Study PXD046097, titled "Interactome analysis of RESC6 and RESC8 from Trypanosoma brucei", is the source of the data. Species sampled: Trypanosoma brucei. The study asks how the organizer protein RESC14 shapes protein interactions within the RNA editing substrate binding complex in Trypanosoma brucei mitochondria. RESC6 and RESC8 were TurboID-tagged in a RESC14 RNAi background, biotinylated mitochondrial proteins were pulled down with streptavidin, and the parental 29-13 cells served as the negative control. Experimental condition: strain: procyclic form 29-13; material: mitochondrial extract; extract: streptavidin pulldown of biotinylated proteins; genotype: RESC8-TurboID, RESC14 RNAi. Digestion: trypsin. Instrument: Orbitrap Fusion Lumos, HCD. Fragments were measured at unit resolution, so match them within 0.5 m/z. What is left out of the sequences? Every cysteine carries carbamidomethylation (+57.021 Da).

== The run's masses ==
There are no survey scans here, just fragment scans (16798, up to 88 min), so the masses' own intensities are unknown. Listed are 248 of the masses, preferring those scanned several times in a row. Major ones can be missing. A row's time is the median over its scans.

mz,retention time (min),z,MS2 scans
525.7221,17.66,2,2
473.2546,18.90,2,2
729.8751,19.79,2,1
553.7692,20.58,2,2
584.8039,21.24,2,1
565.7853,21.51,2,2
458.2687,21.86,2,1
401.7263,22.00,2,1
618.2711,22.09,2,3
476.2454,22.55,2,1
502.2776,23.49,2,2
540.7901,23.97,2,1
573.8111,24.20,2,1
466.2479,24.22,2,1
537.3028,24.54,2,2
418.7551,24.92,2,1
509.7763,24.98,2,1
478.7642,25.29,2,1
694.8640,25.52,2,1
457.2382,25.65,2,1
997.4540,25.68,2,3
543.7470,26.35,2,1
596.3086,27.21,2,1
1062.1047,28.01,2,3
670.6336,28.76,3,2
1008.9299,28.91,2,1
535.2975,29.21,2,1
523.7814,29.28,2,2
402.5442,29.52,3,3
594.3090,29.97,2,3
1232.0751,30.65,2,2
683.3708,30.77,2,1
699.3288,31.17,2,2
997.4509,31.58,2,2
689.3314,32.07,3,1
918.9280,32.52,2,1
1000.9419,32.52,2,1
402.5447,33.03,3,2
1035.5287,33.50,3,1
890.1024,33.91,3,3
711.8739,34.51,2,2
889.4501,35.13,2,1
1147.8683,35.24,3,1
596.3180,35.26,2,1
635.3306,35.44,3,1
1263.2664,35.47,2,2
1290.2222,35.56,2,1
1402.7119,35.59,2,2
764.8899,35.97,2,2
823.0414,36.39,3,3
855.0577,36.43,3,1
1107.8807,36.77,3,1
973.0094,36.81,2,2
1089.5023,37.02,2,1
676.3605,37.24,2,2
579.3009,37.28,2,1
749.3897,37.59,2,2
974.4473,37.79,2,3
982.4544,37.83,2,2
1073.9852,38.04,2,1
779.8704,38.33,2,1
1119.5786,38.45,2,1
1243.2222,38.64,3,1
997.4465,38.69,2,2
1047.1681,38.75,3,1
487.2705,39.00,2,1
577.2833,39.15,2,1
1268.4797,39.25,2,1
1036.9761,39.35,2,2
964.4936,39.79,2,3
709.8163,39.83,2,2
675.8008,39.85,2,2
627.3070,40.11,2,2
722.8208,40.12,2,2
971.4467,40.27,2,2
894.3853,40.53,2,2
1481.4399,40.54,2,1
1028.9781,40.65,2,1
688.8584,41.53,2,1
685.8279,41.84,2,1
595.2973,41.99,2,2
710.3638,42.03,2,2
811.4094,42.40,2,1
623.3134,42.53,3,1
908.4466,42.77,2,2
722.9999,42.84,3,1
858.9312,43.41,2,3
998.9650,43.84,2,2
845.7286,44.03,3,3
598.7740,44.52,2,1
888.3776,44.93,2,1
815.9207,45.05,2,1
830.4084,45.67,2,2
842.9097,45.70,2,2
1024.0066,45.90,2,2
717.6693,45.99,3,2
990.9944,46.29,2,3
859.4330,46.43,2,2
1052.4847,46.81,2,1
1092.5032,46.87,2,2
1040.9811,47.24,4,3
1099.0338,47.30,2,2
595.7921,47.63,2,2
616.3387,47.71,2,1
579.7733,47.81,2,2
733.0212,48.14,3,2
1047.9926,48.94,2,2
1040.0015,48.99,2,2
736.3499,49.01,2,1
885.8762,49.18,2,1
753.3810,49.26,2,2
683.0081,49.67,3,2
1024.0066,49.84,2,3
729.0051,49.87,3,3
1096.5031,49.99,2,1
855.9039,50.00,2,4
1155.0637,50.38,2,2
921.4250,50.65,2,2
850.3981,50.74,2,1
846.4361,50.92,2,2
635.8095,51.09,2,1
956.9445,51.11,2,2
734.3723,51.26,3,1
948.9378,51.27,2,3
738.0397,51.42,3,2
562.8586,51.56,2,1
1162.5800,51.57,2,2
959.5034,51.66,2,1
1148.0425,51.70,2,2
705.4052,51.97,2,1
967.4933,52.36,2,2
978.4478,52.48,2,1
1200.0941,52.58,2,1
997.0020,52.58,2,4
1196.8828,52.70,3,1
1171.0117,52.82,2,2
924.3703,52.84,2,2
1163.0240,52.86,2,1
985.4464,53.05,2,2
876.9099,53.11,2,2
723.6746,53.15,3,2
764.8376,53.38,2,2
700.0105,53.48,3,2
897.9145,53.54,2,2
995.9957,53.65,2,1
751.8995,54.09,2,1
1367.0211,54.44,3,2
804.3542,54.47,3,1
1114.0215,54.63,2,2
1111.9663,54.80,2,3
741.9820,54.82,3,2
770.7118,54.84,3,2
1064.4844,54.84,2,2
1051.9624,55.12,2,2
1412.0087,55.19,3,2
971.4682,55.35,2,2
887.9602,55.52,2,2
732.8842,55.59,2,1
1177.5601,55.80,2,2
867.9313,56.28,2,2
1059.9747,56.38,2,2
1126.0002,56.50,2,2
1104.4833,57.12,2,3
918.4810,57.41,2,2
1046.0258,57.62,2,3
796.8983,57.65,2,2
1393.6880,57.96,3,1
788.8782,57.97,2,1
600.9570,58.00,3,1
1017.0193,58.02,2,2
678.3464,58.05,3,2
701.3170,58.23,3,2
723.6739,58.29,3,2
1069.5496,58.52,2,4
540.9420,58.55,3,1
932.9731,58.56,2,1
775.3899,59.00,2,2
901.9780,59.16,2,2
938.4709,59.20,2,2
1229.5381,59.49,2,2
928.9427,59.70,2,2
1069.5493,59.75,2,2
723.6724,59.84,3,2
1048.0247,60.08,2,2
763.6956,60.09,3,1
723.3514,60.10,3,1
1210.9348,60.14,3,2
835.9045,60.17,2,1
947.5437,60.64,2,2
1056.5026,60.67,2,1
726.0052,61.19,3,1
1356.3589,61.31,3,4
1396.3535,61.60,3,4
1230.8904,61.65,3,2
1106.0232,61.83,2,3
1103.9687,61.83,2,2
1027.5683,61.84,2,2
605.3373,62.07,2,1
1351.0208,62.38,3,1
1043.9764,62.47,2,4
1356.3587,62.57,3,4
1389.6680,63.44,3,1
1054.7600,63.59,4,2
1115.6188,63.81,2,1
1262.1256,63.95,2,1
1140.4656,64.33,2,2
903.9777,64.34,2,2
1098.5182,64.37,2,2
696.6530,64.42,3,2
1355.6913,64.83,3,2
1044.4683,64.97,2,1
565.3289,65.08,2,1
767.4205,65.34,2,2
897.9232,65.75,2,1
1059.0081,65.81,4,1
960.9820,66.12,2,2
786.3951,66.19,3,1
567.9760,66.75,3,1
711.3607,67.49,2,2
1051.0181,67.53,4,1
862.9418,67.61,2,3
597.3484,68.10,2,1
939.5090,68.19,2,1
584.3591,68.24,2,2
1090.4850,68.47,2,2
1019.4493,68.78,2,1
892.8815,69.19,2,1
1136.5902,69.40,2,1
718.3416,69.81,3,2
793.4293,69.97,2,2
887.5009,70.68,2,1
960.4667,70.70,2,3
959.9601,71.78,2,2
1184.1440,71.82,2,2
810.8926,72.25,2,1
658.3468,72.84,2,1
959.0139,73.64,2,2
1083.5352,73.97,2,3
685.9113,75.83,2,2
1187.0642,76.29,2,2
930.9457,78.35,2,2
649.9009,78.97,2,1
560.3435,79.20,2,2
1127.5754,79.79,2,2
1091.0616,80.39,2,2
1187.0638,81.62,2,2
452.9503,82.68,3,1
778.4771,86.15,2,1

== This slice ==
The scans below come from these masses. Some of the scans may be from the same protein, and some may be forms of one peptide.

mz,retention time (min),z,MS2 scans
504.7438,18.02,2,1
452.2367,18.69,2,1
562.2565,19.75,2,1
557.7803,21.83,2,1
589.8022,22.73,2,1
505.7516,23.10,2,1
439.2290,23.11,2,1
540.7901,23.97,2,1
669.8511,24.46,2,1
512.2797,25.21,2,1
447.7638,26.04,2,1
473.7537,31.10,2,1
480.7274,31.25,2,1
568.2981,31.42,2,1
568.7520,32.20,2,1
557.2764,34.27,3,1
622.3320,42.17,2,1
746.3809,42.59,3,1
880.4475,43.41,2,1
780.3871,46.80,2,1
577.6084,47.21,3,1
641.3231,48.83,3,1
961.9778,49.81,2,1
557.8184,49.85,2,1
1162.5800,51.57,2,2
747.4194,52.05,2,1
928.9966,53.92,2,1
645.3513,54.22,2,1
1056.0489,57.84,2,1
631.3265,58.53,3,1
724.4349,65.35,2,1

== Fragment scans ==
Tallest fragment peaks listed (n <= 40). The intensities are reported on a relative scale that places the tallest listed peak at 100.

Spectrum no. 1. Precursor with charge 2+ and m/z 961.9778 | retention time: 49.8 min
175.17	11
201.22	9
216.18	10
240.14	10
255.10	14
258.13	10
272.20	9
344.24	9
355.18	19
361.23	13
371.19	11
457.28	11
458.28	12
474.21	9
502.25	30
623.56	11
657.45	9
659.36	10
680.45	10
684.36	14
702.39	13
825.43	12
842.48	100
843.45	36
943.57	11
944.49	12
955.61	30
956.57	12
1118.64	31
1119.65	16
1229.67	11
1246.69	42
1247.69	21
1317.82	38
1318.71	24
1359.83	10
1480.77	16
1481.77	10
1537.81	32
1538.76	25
Ion assignments: 175.17 -> y1; 502.25 -> y4; 842.48 -> y7; 955.61 -> y8; 1118.64 -> y9; 1246.69 -> y10; 1317.82 -> y11; 1480.77 -> y12; 1537.81 -> y13; 371.19 -> y3-NH3; 825.43 -> y7-NH3; 1229.67 -> y10-NH3; 255.10 -> b4-H2O; 659.36 -> b8-H2O; 843.45 -> y7 13C; 956.57 -> y8 13C; 1119.65 -> y9 13C; 1247.69 -> y10 13C; 1318.71 -> y11 13C; 1481.77 -> y12 13C; 1538.76 -> y13 13C
Possible sequences:
  GGSALGYAQYLPNENNVR (99%)
Protein: ATP-dependent zinc metallopeptidase, putative (Tb04.1D20.320, Q57Y25)

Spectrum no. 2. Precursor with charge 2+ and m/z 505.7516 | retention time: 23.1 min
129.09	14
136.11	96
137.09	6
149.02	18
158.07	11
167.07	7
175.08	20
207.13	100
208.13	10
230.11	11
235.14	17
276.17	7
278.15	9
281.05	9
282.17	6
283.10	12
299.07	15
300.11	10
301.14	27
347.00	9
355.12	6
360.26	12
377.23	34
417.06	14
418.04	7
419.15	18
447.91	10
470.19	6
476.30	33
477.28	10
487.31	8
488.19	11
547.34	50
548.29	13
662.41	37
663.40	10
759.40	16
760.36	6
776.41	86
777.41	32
Ion assignments: 175.08 -> y1; 276.17 -> y2; 377.23 -> y3; 476.30 -> y4; 547.34 -> y5; 662.41 -> y6; 776.41 -> y7; 470.19 -> y8++; 235.14 -> b2; 158.07 -> y1-NH3; 360.26 -> y3-NH3; 759.40 -> y7-NH3; 207.13 -> a2; 136.11 -> immonium Y; 477.28 -> y4 13C; 548.29 -> y5 13C; 663.40 -> y6 13C; 760.36 -> y7-NH3 13C; 777.41 -> y7 13C
Possible sequences:
  AYNDAVTTR (99%)
Protein: ATP-dependent zinc metallopeptidase, putative (Tb04.1D20.320, Q57Y25)

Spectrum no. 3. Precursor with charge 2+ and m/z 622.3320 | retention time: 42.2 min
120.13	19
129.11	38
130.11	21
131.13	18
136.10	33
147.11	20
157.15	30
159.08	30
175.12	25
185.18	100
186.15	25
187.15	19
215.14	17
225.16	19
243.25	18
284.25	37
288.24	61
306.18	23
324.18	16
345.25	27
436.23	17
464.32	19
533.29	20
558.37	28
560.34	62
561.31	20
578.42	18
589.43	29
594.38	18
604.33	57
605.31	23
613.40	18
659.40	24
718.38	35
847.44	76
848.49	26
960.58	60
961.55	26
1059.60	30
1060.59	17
Ion assignments: 175.12 -> y1; 288.24 -> y2; 589.43 -> y5; 718.38 -> y6; 847.44 -> y7; 960.58 -> y8; 1059.60 -> y9; 185.18 -> b2; 284.25 -> b3; 157.15 -> a2; 613.40 -> precursor-H2O++; 848.49 -> y7 13C; 961.55 -> y8 13C; 1060.59 -> y9 13C
Possible sequences:
  IAVIEEGEDIR (99%)
Protein: Choline dehydrogenase, putative (Tb10.70.7840, Q38CJ1)

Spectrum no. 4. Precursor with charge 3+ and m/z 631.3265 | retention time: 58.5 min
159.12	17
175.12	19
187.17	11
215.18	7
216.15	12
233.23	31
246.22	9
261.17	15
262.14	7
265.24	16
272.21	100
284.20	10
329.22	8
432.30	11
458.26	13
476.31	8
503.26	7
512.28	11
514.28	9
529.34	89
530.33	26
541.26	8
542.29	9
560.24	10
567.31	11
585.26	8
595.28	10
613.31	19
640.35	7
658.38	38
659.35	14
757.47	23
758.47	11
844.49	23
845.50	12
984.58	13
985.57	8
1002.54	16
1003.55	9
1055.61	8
Ion assignments: 175.12 -> y1; 246.22 -> y2; 432.30 -> y3; 529.34 -> y4; 265.24 -> y4++; 658.38 -> y5; 757.47 -> y6; 844.49 -> y7; 1002.54 -> y9; 261.17 -> b2; 476.31 -> b4; 512.28 -> y4-NH3; 640.35 -> y5-H2O; 984.58 -> y9-H2O; 1055.61 -> y10-H2O; 458.26 -> b4-H2O; 233.23 -> a2; 159.12 -> immonium W; 530.33 -> y4 13C; 659.35 -> y5 13C; 758.47 -> y6 13C; 845.50 -> y7 13C; 985.57 -> y9-H2O 13C; 1003.55 -> y9 13C
Possible sequences:
  LFNTLETAGTSVEPWAR (99%)
Protein: Enoyl-CoA hydratase/isomerase domain-containing protein (Tb11.01.1910, Q383R4)

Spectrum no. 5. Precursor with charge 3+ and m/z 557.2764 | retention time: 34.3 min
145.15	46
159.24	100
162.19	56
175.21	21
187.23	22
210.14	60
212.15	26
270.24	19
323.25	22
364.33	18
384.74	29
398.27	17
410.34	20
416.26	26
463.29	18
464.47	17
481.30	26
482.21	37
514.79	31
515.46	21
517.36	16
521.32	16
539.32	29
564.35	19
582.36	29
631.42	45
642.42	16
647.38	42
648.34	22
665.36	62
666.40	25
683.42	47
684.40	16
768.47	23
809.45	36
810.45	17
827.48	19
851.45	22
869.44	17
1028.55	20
Ion assignments: 175.21 -> y1; 517.36 -> y4; 631.42 -> y5; 768.47 -> y6; 384.74 -> y6++; 1028.55 -> y8; 514.79 -> y8++; 482.21 -> y11+++; 364.33 -> b3; 642.42 -> b5
Possible sequences:
  LLHYDPYHNINDR (99%)
Protein: Prolyl endopeptidase-like (Tb07.26A24.30, Q57XB0)

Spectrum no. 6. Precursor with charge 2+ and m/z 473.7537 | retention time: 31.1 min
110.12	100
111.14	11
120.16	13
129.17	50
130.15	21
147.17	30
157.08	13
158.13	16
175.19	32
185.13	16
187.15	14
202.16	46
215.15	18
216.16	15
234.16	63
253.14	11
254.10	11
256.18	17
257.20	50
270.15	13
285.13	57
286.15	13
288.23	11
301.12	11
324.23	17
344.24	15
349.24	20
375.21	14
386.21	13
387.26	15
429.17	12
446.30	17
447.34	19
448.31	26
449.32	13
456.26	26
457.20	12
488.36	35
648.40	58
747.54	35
Ion assignments: 147.17 -> y1; 234.16 -> y2; 349.24 -> y3; 448.31 -> y4; 285.13 -> b2; 386.21 -> b3; 129.17 -> y1-H2O; 257.20 -> a2; 120.16 -> immonium F
Possible sequences:
  HFTLVDSK (99%)
Protein: Prolyl endopeptidase-like (Tb07.26A24.30, Q57XB0)

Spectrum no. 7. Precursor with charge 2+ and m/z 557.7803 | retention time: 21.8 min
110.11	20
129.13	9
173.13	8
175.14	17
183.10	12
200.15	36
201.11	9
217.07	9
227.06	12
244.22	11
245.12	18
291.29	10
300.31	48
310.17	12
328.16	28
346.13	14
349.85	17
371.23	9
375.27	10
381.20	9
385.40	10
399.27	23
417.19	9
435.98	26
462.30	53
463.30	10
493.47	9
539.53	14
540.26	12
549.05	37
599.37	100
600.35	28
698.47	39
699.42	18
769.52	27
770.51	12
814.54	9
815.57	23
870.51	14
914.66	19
Ion assignments: 175.14 -> y1; 375.27 -> y3; 462.30 -> y4; 599.37 -> y5; 300.31 -> y5++; 698.47 -> y6; 349.85 -> y6++; 769.52 -> y7; 385.40 -> y7++; 870.51 -> y8; 435.98 -> y8++; 493.47 -> y9++; 245.12 -> b2; 346.13 -> b3; 417.19 -> b4; 227.06 -> b2-H2O; 328.16 -> b3-H2O; 399.27 -> b4-H2O; 217.07 -> a2; 549.05 -> precursor-H2O++; 110.11 -> immonium H; 463.30 -> y4 13C; 600.35 -> y5 13C; 699.42 -> y6 13C; 770.51 -> y7 13C
Possible sequences:
  EDTAVHSSLR (99%)
Protein: Uncharacterized protein (Tb10.26.0440, Q389J4)

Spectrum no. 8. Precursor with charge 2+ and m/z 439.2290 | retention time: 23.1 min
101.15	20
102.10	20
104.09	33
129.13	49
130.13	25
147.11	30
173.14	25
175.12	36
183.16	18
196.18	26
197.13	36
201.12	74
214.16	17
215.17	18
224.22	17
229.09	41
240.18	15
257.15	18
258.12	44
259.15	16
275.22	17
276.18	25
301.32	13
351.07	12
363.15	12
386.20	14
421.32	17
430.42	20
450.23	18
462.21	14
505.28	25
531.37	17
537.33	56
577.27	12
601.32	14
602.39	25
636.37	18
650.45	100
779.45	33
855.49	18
Ion assignments: 147.11 -> y1; 275.22 -> y2; 505.28 -> y4; 636.37 -> y5; 129.13 -> y1-H2O; 257.15 -> y2-H2O; 386.20 -> y3-H2O; 224.22 -> b2-H2O; 101.15 -> a1; 214.16 -> a2; 430.42 -> precursor-H2O++; 104.09 -> immonium M
Possible sequences:
  QLMTEQK (98%)
Protein: Uncharacterized protein (Tb09.160.0760, Q38FW3)

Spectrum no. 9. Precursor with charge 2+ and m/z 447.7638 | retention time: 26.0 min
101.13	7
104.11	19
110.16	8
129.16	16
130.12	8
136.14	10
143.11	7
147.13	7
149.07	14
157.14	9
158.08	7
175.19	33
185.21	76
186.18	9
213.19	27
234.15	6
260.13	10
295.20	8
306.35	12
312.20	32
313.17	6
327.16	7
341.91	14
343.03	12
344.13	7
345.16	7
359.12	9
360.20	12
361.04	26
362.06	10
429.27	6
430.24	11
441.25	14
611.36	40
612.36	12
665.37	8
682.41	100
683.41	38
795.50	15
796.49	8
Ion assignments: 175.19 -> y1; 312.20 -> y2; 441.25 -> y3; 611.36 -> y5; 306.35 -> y5++; 682.41 -> y6; 341.91 -> y6++; 795.50 -> y7; 213.19 -> b2; 157.14 -> y1-H2O; 295.20 -> y2-NH3; 665.37 -> y6-NH3; 185.21 -> a2; 110.16 -> immonium H; 612.36 -> y5 13C; 683.41 -> y6 13C; 796.49 -> y7 13C
Possible sequences:
  VLAGIEHR (99%)
Protein: ATP-dependent zinc metallopeptidase, putative (Tb04.1D20.320, Q57Y25)

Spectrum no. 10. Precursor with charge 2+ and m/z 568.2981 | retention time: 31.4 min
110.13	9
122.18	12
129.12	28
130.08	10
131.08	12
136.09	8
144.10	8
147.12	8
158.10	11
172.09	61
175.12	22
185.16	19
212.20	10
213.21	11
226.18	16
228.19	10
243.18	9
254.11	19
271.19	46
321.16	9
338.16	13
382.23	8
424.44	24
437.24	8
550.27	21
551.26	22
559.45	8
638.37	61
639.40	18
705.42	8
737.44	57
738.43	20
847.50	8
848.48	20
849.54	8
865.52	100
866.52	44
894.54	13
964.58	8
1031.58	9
Ion assignments: 175.12 -> y1; 338.16 -> y2; 437.24 -> y3; 551.26 -> y4; 638.37 -> y5; 737.44 -> y6; 865.52 -> y7; 964.58 -> y8; 172.09 -> b2; 271.19 -> b3; 158.10 -> y1-NH3; 321.16 -> y2-NH3; 847.50 -> y7-H2O; 848.48 -> y7-NH3; 424.44 -> y7-H2O++; 254.11 -> b3-NH3; 382.23 -> b4-NH3; 144.10 -> a2; 243.18 -> a3; 559.45 -> precursor-H2O++; 136.09 -> immonium Y; 639.40 -> y5 13C; 738.43 -> y6 13C; 849.54 -> y7-NH3 13C; 866.52 -> y7 13C
Possible sequences:
  NGVQVSNVYR (99%)
Protein: Ribokinase (Tb11.03.0090, Q387E8)

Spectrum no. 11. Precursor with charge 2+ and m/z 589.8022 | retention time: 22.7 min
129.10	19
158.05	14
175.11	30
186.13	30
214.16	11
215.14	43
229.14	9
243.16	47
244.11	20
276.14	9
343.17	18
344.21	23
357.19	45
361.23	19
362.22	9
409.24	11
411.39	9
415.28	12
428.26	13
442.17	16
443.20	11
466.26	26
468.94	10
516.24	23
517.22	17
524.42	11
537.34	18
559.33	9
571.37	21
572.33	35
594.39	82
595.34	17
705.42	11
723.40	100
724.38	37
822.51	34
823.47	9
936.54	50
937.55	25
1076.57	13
Ion assignments: 175.11 -> y1; 409.24 -> y3; 466.26 -> y4; 537.34 -> y5; 594.39 -> y6; 723.40 -> y7; 822.51 -> y8; 936.54 -> y9; 468.94 -> y9++; 243.16 -> b2; 357.19 -> b3; 158.05 -> y1-NH3; 705.42 -> y7-H2O; 524.42 -> y10-H2O++; 215.14 -> a2; 428.26 -> a4; 595.34 -> y6 13C; 724.38 -> y7 13C; 823.47 -> y8 13C; 937.55 -> y9 13C
Possible sequences:
  LENVEGAGPHR (99%)
Protein: Choline dehydrogenase, putative (Tb10.70.7840, Q38CJ1)

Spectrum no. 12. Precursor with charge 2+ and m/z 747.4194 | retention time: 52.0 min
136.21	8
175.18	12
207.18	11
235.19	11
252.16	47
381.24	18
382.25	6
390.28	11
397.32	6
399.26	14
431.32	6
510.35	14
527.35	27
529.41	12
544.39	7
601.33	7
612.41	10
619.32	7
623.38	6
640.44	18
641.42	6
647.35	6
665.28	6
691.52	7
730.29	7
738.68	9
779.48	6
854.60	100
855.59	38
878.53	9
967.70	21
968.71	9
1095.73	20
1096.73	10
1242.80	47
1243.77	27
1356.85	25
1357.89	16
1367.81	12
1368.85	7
Ion assignments: 175.18 -> y1; 529.41 -> y5; 854.60 -> y8; 967.70 -> y9; 1095.73 -> y10; 1242.80 -> y11; 1356.85 -> y12; 252.16 -> b2; 399.26 -> b3; 527.35 -> b4; 640.44 -> b5; 235.19 -> b2-NH3; 381.24 -> b3-H2O; 510.35 -> b4-NH3; 623.38 -> b5-NH3; 612.41 -> a5; 738.68 -> precursor-H2O++; 855.59 -> y8 13C; 968.71 -> y9 13C; 1096.73 -> y10 13C; 1243.77 -> y11 13C; 1357.89 -> y12 13C
Possible sequences:
  HNFQIPVEAIVAR (99%)
Protein: Uncharacterized protein (Tb09.160.0760, Q38FW3)

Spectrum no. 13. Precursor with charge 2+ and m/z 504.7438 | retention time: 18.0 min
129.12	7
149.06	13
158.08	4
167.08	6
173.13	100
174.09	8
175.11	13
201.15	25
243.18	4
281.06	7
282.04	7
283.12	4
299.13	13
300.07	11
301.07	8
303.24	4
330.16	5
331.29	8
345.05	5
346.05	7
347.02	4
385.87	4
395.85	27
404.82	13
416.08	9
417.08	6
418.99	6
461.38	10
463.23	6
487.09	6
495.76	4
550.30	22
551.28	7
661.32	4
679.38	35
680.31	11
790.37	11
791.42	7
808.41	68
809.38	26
Ion assignments: 175.11 -> y1; 303.24 -> y2; 463.23 -> y3; 550.30 -> y4; 679.38 -> y5; 808.41 -> y6; 404.82 -> y6++; 461.38 -> y7++; 201.15 -> b2; 330.16 -> b3; 158.08 -> y1-NH3; 661.32 -> y5-H2O; 790.37 -> y6-H2O; 395.85 -> y6-H2O++; 173.13 -> a2; 495.76 -> precursor-H2O++; 551.28 -> y4 13C; 680.31 -> y5 13C; 809.38 -> y6 13C
Possible sequences:
  SLEESCKR (99%)
Protein: Ribokinase (Tb11.03.0090, Q387E8)

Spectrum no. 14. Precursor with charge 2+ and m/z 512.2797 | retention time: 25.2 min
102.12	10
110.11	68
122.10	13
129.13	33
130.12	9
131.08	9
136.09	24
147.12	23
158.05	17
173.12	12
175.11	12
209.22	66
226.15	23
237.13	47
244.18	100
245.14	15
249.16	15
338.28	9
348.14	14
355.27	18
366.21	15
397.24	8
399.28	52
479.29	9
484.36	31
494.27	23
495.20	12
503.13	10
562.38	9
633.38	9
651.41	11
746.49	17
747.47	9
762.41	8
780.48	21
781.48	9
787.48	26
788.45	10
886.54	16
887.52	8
Ion assignments: 147.12 -> y1; 244.18 -> y2; 787.48 -> y7; 886.54 -> y8; 237.13 -> b2; 366.21 -> b3; 479.29 -> b4; 651.41 -> b6; 780.48 -> b7; 129.13 -> y1-H2O; 226.15 -> y2-H2O; 355.27 -> y3-H2O; 348.14 -> b3-H2O; 562.38 -> b5-H2O; 633.38 -> b6-H2O; 762.41 -> b7-H2O; 209.22 -> a2; 338.28 -> a3; 781.48 -> b7 13C; 788.45 -> y7 13C; 887.52 -> y8 13C
Possible sequences:
  HVELTAEPK (99%)
Protein: Uncharacterized protein (Tb07.28B13.860, Q57WE2)

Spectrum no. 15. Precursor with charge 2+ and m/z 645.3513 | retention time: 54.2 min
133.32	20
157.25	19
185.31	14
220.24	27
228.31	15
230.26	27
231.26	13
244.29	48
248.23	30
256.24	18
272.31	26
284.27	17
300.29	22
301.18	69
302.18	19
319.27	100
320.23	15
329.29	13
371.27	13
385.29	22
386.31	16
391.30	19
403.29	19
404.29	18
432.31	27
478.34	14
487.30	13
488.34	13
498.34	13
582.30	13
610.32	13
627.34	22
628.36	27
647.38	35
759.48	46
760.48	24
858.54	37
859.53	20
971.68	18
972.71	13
Ion assignments: 244.29 -> y2; 391.30 -> y3; 478.34 -> y4; 759.48 -> y7; 858.54 -> y8; 971.68 -> y9; 248.23 -> b2; 319.27 -> b3; 432.31 -> b4; 301.18 -> b3-H2O; 220.24 -> a2; 760.48 -> y7 13C; 859.53 -> y8 13C; 972.71 -> y9 13C
Possible sequences:
  CSALVLPASFPK (99%)
Protein: Prolyl endopeptidase-like (Tb07.26A24.30, Q57XB0)

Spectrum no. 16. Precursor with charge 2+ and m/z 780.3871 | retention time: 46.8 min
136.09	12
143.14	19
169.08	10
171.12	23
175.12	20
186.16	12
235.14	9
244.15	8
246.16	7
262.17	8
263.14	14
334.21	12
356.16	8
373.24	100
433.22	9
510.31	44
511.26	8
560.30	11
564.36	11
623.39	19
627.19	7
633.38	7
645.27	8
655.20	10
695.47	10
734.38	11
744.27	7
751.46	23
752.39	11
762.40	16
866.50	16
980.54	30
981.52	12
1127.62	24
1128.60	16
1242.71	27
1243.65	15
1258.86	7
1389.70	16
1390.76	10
Ion assignments: 175.12 -> y1; 373.24 -> y3; 510.31 -> y4; 623.39 -> y5; 751.46 -> y6; 866.50 -> y7; 980.54 -> y8; 1127.62 -> y9; 564.36 -> y9++; 1242.71 -> y10; 1389.70 -> y11; 695.47 -> y11++; 171.12 -> b2; 433.22 -> b4; 356.16 -> y3-NH3; 734.38 -> y6-NH3; 143.14 -> a2; 511.26 -> y4 13C; 752.39 -> y6 13C; 981.52 -> y8 13C; 1128.60 -> y9 13C; 1243.65 -> y10 13C; 1390.76 -> y11 13C
Possible sequences:
  VAFDFNDQLHPTR (99%)
Protein: Enoyl-CoA hydratase/isomerase domain-containing protein (Tb11.01.1910, Q383R4)

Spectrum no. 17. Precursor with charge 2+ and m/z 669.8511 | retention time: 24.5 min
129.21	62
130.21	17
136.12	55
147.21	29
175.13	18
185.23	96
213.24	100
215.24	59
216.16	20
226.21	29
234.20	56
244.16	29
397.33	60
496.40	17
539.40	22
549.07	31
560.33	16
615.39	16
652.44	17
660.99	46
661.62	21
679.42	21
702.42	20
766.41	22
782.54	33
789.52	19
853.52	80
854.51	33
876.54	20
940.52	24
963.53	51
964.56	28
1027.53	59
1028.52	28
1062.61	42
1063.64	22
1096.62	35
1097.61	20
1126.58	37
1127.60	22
Ion assignments: 147.21 -> y1; 234.20 -> y2; 397.33 -> y3; 496.40 -> y4; 782.54 -> y7; 853.52 -> y8; 1096.62 -> y10; 549.07 -> y10++; 129.21 -> y1-H2O; 226.21 -> b2-NH3; 539.40 -> b5-H2O; 215.24 -> a2; 660.99 -> precursor-H2O++; 136.12 -> immonium Y; 854.51 -> y8 13C; 1097.61 -> y10 13C
Possible sequences:
  EIDKATNAVYSK (99%)
Protein: Enoyl-CoA hydratase/isomerase domain-containing protein (Tb11.01.1910, Q383R4)

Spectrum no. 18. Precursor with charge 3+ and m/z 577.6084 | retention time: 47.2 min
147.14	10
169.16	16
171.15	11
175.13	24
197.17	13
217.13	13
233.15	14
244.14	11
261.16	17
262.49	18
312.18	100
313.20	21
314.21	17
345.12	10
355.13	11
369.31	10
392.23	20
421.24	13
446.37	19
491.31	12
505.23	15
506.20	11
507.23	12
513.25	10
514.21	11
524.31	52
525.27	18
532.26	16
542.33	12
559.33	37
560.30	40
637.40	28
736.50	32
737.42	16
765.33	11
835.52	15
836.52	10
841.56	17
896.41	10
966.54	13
Ion assignments: 175.13 -> y1; 312.18 -> y2; 524.31 -> y4; 637.40 -> y5; 736.50 -> y6; 835.52 -> y7; 966.54 -> y8; 217.13 -> b2; 345.12 -> b3; 505.23 -> b4; 765.33 -> b6; 896.41 -> b7; 507.23 -> y4-NH3; 525.27 -> y4 13C; 737.42 -> y6 13C; 836.52 -> y7 13C
Possible sequences:
  TDQCPYMVVLPDHR (99%)
Protein: Uncharacterized protein (Tb09.160.0760, Q38FW3)

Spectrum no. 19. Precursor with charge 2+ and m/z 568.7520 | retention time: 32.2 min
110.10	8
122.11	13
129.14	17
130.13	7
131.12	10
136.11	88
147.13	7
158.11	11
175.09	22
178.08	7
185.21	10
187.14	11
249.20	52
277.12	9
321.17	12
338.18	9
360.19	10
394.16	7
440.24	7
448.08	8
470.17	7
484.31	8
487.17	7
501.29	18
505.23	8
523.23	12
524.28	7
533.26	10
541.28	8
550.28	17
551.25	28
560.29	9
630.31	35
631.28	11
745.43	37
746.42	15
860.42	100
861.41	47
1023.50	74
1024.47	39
Ion assignments: 175.09 -> y1; 338.18 -> y2; 501.29 -> y3; 630.31 -> y4; 745.43 -> y5; 860.42 -> y6; 1023.50 -> y7; 277.12 -> b2; 158.11 -> y1-NH3; 321.17 -> y2-NH3; 484.31 -> y3-NH3; 249.20 -> a2; 136.11 -> immonium Y; 631.28 -> y4 13C; 746.42 -> y5 13C; 861.41 -> y6 13C; 1024.47 -> y7 13C
Possible sequences:
  IYDDEYYR (99%)
Protein: Enoyl-CoA hydratase/isomerase domain-containing protein (Tb11.01.1910, Q383R4)

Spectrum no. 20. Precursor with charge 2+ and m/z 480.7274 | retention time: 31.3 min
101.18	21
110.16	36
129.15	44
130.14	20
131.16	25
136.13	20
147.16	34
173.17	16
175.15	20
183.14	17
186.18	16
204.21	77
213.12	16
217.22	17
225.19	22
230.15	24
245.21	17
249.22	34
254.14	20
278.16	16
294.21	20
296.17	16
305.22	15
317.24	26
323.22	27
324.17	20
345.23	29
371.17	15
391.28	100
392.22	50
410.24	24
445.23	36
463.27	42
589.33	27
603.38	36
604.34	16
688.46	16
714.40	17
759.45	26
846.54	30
Ion assignments: 147.16 -> y1; 294.21 -> y2; 391.28 -> y3; 603.38 -> y5; 846.54 -> y7; 230.15 -> b2; 129.15 -> y1-H2O; 714.40 -> y6-NH3; 213.12 -> b2-NH3; 604.34 -> y5 13C
Possible sequences:
  NDQPDPFK (98%)
Protein: Prolyl endopeptidase-like (Tb07.26A24.30, Q57XB0)

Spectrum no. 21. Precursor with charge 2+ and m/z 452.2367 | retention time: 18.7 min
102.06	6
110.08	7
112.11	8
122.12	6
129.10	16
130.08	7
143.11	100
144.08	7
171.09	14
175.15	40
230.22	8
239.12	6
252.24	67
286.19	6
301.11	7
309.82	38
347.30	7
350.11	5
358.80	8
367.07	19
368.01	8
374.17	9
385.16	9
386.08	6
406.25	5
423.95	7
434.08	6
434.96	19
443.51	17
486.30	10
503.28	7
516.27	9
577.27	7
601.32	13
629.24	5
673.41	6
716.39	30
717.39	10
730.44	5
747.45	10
Ion assignments: 175.15 -> y1; 503.28 -> y4; 252.24 -> y4++; 309.82 -> y5++; 367.07 -> y6++; 423.95 -> y7++; 171.09 -> b2; 286.19 -> b3; 385.16 -> y3-NH3; 486.30 -> y4-NH3; 601.32 -> y5-NH3; 716.39 -> y6-NH3; 143.11 -> a2; 443.51 -> precursor-H2O++; 717.39 -> y6-NH3 13C
Possible sequences:
  GIDDTARR (85%)
Protein: Prolyl endopeptidase-like (Tb07.26A24.30, Q57XB0)

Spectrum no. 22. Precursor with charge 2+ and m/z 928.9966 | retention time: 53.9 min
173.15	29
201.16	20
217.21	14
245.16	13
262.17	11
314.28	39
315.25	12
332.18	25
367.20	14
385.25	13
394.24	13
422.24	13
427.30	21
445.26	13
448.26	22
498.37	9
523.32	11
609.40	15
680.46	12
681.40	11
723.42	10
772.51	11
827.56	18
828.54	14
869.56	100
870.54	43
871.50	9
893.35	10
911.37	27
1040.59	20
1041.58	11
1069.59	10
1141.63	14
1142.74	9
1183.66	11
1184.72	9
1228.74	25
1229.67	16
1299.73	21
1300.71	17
Ion assignments: 448.26 -> y4; 772.51 -> y7; 869.56 -> y8; 1040.59 -> y10; 1141.63 -> y11; 1228.74 -> y12; 1299.73 -> y13; 245.16 -> b2; 332.18 -> b3; 445.26 -> b4; 314.28 -> b3-H2O; 427.30 -> b4-H2O; 217.21 -> a2; 870.54 -> y8 13C; 1041.58 -> y10 13C; 1142.74 -> y11 13C; 1229.67 -> y12 13C; 1300.71 -> y13 13C
Possible sequences:
  LMSLLASTGNPPNITAEK (99%)
Protein: Uncharacterized protein (Tb10.26.0440, Q389J4)

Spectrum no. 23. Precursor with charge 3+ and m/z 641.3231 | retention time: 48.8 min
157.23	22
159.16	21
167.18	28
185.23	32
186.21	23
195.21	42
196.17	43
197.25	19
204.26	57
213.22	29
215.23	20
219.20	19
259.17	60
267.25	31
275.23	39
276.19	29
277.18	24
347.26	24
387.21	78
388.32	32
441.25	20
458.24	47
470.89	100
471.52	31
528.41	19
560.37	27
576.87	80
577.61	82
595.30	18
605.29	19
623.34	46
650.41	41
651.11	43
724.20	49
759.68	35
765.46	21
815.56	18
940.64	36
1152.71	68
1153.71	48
Ion assignments: 204.26 -> y2; 275.23 -> y3; 388.32 -> y4; 940.64 -> y9; 470.89 -> y9++; 528.41 -> y10++; 1152.71 -> y11; 576.87 -> y11++; 650.41 -> y12++; 724.20 -> y13++; 759.68 -> y14++; 623.34 -> b5; 387.21 -> b3-H2O; 458.24 -> b4-H2O; 815.56 -> b14-H2O++; 595.30 -> a5; 259.17 -> b2-H2O or y5++; 605.29 -> b10++ or b5-H2O; 1153.71 -> y11 13C
Possible sequences:
  EM(ox)QAFFPDARPVEIAGK (99%)
Protein: Prolyl endopeptidase-like (Tb07.26A24.30, Q57XB0)

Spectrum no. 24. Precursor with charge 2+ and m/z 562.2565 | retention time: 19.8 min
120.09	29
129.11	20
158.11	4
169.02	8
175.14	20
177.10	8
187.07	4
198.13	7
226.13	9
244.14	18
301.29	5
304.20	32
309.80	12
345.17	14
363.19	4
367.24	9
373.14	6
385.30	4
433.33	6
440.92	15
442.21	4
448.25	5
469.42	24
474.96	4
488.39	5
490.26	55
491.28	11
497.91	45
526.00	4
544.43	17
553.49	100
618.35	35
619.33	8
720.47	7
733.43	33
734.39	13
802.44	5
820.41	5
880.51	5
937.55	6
Ion assignments: 175.14 -> y1; 304.20 -> y2; 433.33 -> y3; 490.26 -> y4; 618.35 -> y5; 309.80 -> y5++; 733.43 -> y6; 367.24 -> y6++; 880.51 -> y7; 440.92 -> y7++; 937.55 -> y8; 469.42 -> y8++; 497.91 -> y9++; 187.07 -> b2; 244.14 -> b3; 820.41 -> b8; 158.11 -> y1-NH3; 169.02 -> b2-H2O; 226.13 -> b3-H2O; 373.14 -> b4-H2O; 802.44 -> b8-H2O; 363.19 -> a4; 553.49 -> precursor-H2O++; 120.09 -> immonium F; 491.28 -> y4 13C; 619.33 -> y5 13C; 734.39 -> y6 13C
Possible sequences:
  EGGFDKGEER (99%)
Protein: Prolyl endopeptidase-like (Tb07.26A24.30, Q57XB0)

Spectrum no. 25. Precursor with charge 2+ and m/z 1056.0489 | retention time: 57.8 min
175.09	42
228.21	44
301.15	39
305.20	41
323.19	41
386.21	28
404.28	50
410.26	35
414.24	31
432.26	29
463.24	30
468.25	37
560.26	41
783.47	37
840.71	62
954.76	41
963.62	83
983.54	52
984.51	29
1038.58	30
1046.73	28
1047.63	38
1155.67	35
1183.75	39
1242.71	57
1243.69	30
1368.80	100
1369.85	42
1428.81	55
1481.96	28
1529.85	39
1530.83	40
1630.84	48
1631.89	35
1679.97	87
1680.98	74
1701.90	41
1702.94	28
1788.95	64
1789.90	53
Ion assignments: 468.25 -> y4; 783.47 -> y7; 983.54 -> y9; 1183.75 -> y11; 1368.80 -> y13; 1481.96 -> y14; 1679.97 -> y16; 840.71 -> y16++; 175.09 -> b2; 432.26 -> b5; 301.15 -> b4-H2O; 414.24 -> b5-H2O; 404.28 -> a5; 1046.73 -> precursor-H2O++; 984.51 -> y9 13C; 1369.85 -> y13 13C; 1680.98 -> y16 13C
Possible sequences:
  SSSGLPTIGQTVSLSEVTYGK (90%)
Protein: 50S ribosomal protein L2, putative (Tb05.27M3.500, Q57Z57)

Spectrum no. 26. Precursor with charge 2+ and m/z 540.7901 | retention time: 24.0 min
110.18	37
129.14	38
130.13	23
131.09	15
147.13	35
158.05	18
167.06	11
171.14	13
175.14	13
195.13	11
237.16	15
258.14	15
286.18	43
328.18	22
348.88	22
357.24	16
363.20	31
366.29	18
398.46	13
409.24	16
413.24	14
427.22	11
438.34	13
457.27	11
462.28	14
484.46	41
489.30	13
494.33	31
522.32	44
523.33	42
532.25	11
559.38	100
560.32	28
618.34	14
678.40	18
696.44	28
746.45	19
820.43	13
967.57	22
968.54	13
Ion assignments: 147.13 -> y1; 363.20 -> y3; 462.28 -> y4; 559.38 -> y5; 696.44 -> y6; 348.88 -> y6++; 398.46 -> y7++; 967.57 -> y9; 484.46 -> y9++; 171.14 -> b2; 286.18 -> b3; 522.32 -> b5; 129.14 -> y1-H2O; 678.40 -> y6-H2O; 357.24 -> a4; 258.14 -> a3 or y2-H2O; 110.18 -> immonium H; 560.32 -> y5 13C; 968.54 -> y9 13C
Possible sequences:
  LGDVHPVSEK (99%)
Protein: Uncharacterized protein (Tb09.160.0760, Q38FW3)

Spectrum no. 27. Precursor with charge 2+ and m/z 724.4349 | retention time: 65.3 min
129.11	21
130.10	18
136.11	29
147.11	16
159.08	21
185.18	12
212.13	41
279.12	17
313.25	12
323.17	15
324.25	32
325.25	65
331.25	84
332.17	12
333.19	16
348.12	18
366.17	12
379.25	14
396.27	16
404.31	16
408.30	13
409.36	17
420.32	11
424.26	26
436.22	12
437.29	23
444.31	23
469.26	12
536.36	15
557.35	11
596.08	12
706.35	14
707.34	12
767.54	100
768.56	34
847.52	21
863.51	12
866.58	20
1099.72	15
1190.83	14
Ion assignments: 147.11 -> y1; 331.25 -> y3; 444.31 -> y4; 557.35 -> y5; 767.54 -> y7; 866.58 -> y8; 1190.83 -> y11; 596.08 -> y11++; 129.11 -> b2; 469.26 -> b5; 313.25 -> y3-H2O; 1099.72 -> b11-H2O; 863.51 -> a9; 768.56 -> y7 13C
Possible sequences:
  GAEPNLVPLLLPSK (99%)
Protein: 50S ribosomal protein L2, putative (Tb05.27M3.500, Q57Z57)

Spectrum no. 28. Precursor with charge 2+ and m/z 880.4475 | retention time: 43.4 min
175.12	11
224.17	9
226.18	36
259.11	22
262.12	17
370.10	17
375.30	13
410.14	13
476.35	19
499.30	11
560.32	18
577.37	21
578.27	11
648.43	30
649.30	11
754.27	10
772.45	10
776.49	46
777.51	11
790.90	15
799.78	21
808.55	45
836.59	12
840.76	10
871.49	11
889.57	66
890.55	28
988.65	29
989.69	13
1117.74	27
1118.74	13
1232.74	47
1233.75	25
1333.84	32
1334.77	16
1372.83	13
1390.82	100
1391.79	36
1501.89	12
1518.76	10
Ion assignments: 175.12 -> y1; 262.12 -> y2; 375.30 -> y3; 476.35 -> y4; 577.37 -> y5; 648.43 -> y6; 776.49 -> y7; 889.57 -> y8; 988.65 -> y9; 1117.74 -> y10; 1232.74 -> y11; 1333.84 -> y12; 1390.82 -> y13; 1518.76 -> y14; 808.55 -> y15++; 370.10 -> b4; 772.45 -> b8; 560.32 -> y5-NH3; 1372.83 -> y13-H2O; 1501.89 -> y14-NH3; 224.17 -> b3-H2O; 410.14 -> b5-NH3; 754.27 -> b8-H2O; 578.27 -> y5 13C; 649.30 -> y6 13C; 777.51 -> y7 13C; 890.55 -> y8 13C; 989.69 -> y9 13C; 1118.74 -> y10 13C; 1233.75 -> y11 13C; 1334.77 -> y12 13C; 1391.79 -> y13 13C
Possible sequences:
  SGPQGTDEVLQATTISR (99%)
Protein: Enoyl-CoA hydratase/isomerase domain-containing protein (Tb11.01.1910, Q383R4)

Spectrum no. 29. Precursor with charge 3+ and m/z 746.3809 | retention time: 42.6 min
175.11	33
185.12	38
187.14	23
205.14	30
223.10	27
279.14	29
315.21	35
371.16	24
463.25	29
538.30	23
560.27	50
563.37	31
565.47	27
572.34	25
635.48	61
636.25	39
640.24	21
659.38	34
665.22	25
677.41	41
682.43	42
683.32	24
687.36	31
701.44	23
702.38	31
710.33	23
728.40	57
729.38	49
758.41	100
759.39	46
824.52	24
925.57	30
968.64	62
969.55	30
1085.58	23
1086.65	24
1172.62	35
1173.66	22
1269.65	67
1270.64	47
Ion assignments: 175.11 -> y1; 563.37 -> y5; 677.41 -> y6; 824.52 -> y7; 925.57 -> y8; 463.25 -> y8++; 1085.58 -> y9; 1172.62 -> y10; 1269.65 -> y11; 635.48 -> y11++; 572.34 -> b6; 687.36 -> b7; 758.41 -> b8; 968.64 -> b10; 659.38 -> y6-H2O or a7; 759.39 -> b8 13C; 969.55 -> b10 13C; 1173.66 -> y10 13C; 1270.64 -> y11 13C
Possible sequences:
  KAVTTADAPLPSCTFNTTVSR (99%)
Protein: Uncharacterized protein (Tb11.02.2530, Q385S6)

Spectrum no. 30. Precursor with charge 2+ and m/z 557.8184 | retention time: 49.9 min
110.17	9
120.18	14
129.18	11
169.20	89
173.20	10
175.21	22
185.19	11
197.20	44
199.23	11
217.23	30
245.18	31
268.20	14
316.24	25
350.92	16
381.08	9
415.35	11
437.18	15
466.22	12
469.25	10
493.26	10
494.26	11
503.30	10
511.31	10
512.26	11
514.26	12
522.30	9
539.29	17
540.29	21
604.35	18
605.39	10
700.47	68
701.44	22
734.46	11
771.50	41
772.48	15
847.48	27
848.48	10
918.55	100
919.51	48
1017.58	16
Ion assignments: 175.21 -> y1; 700.47 -> y6; 350.92 -> y6++; 771.50 -> y7; 918.55 -> y8; 197.20 -> b2; 415.35 -> b4; 512.26 -> b5; 494.26 -> b5-H2O; 169.20 -> a2; 316.24 -> a3; 120.18 -> immonium F; 701.44 -> y6 13C; 772.48 -> y7 13C; 919.51 -> y8 13C
Possible sequences:
  VPFAPSVLER (99%)
Protein: Uncharacterized protein (Tb10.26.0440, Q389J4)

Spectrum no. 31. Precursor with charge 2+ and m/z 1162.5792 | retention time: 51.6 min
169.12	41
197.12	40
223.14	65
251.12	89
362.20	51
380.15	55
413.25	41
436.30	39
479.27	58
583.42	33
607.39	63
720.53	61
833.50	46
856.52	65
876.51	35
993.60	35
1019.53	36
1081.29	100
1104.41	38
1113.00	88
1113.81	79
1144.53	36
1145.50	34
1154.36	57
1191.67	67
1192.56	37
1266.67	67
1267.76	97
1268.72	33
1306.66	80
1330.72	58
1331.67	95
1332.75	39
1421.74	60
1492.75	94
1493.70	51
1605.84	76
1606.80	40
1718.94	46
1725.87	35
Ion assignments: no ion series assigned
Possible sequences: not identified

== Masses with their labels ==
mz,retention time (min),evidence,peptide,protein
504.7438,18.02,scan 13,SLEESCKR,Ribokinase (Q387E8)
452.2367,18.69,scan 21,GIDDTARR,Tb07.26A24.30
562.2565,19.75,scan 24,EGGFDKGEER,Tb07.26A24.30
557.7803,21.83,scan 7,EDTAVHSSLR,Uncharacterized protein (Q389J4)
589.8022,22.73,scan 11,LENVEGAGPHR,"Choline dehydrogenase, putative (Q38CJ1)"
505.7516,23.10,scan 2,AYNDAVTTR,Tb04.1D20.320
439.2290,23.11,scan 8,QLMTEQK,Uncharacterized protein (Q38FW3)
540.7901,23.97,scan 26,LGDVHPVSEK,Uncharacterized protein (Q38FW3)
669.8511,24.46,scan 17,EIDKATNAVYSK,Enoyl-CoA hydratase/isomerase domain-containing protein (Q383R4)
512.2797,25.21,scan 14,HVELTAEPK,Tb07.28B13.860
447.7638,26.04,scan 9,VLAGIEHR,Tb04.1D20.320
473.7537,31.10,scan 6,HFTLVDSK,Tb07.26A24.30
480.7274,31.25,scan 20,NDQPDPFK,Tb07.26A24.30
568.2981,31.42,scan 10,NGVQVSNVYR,Ribokinase (Q387E8)
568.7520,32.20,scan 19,IYDDEYYR,Enoyl-CoA hydratase/isomerase domain-containing protein (Q383R4)
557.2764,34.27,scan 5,LLHYDPYHNINDR,Tb07.26A24.30
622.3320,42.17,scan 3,IAVIEEGEDIR,"Choline dehydrogenase, putative (Q38CJ1)"
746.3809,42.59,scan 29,KAVTTADAPLPSCTFNTTVSR,Uncharacterized protein (Q385S6)
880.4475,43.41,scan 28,SGPQGTDEVLQATTISR,Enoyl-CoA hydratase/isomerase domain-containing protein (Q383R4)
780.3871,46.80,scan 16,VAFDFNDQLHPTR,Enoyl-CoA hydratase/isomerase domain-containing protein (Q383R4)
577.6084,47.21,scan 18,TDQCPYMVVLPDHR,Uncharacterized protein (Q38FW3)
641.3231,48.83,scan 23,EM(ox)QAFFPDARPVEIAGK,Tb07.26A24.30
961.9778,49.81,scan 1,GGSALGYAQYLPNENNVR,Tb04.1D20.320
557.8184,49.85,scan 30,VPFAPSVLER,Uncharacterized protein (Q389J4)
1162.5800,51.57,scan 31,no label,-
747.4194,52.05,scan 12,HNFQIPVEAIVAR,Uncharacterized protein (Q38FW3)
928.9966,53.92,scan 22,LMSLLASTGNPPNITAEK,Uncharacterized protein (Q389J4)
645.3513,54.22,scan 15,CSALVLPASFPK,Tb07.26A24.30
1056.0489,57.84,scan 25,SSSGLPTIGQTVSLSEVTYGK,Tb05.27M3.500
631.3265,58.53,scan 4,LFNTLETAGTSVEPWAR,Enoyl-CoA hydratase/isomerase domain-containing protein (Q383R4)
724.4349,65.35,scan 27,GAEPNLVPLLLPSK,Tb05.27M3.500

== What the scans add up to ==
- Scans 1, 2 and 9: 3 peptides of ATP-dependent zinc metallopeptidase, putative (Tb04.1D20.320, Q57Y25). These scans cover residues 209-217, 674-681 and 722-739 of its 877 residues.
- Scans 3 and 11: 2 peptides of Choline dehydrogenase, putative (Tb10.70.7840, Q38CJ1). These scans cover residues 35-45 and 135-145 of its 525 residues.
- Scans 4, 16, 17, 19 and 28: 5 peptides of Enoyl-CoA hydratase/isomerase domain-containing protein (Tb11.01.1910, Q383R4). These scans cover residues 99-111, 281-292, 707-723, 1072-1088 and 1112-1119 of its 1211 residues.
- Scans 5, 6, 15, 20, 21, 23 and 24: 7 peptides of Prolyl endopeptidase-like (Tb07.26A24.30, Q57XB0). These scans cover residues 56-63, 83-90, 114-123, 293-304, 308-324, 412-419 and 691-703 of its 904 residues.
- Scans 7, 22 and 30: 3 peptides of Uncharacterized protein (Tb10.26.0440, Q389J4). These scans cover residues 775-792, 950-959 and 1051-1060 of its 1361 residues.
- Scans 8, 12, 18 and 26: 4 peptides of Uncharacterized protein (Tb09.160.0760, Q38FW3). These scans cover residues 68-77, 197-210, 231-237 and 249-261 of its 407 residues.
- Scans 10 and 13: 2 peptides of Ribokinase (Tb11.03.0090, Q387E8). These scans cover residues 91-100 and 293-300 of its 333 residues.
- Scans 25 and 27: 2 peptides of 50S ribosomal protein L2, putative (Tb05.27M3.500, Q57Z57). These scans cover residues 232-252 and 280-293 of its 411 residues.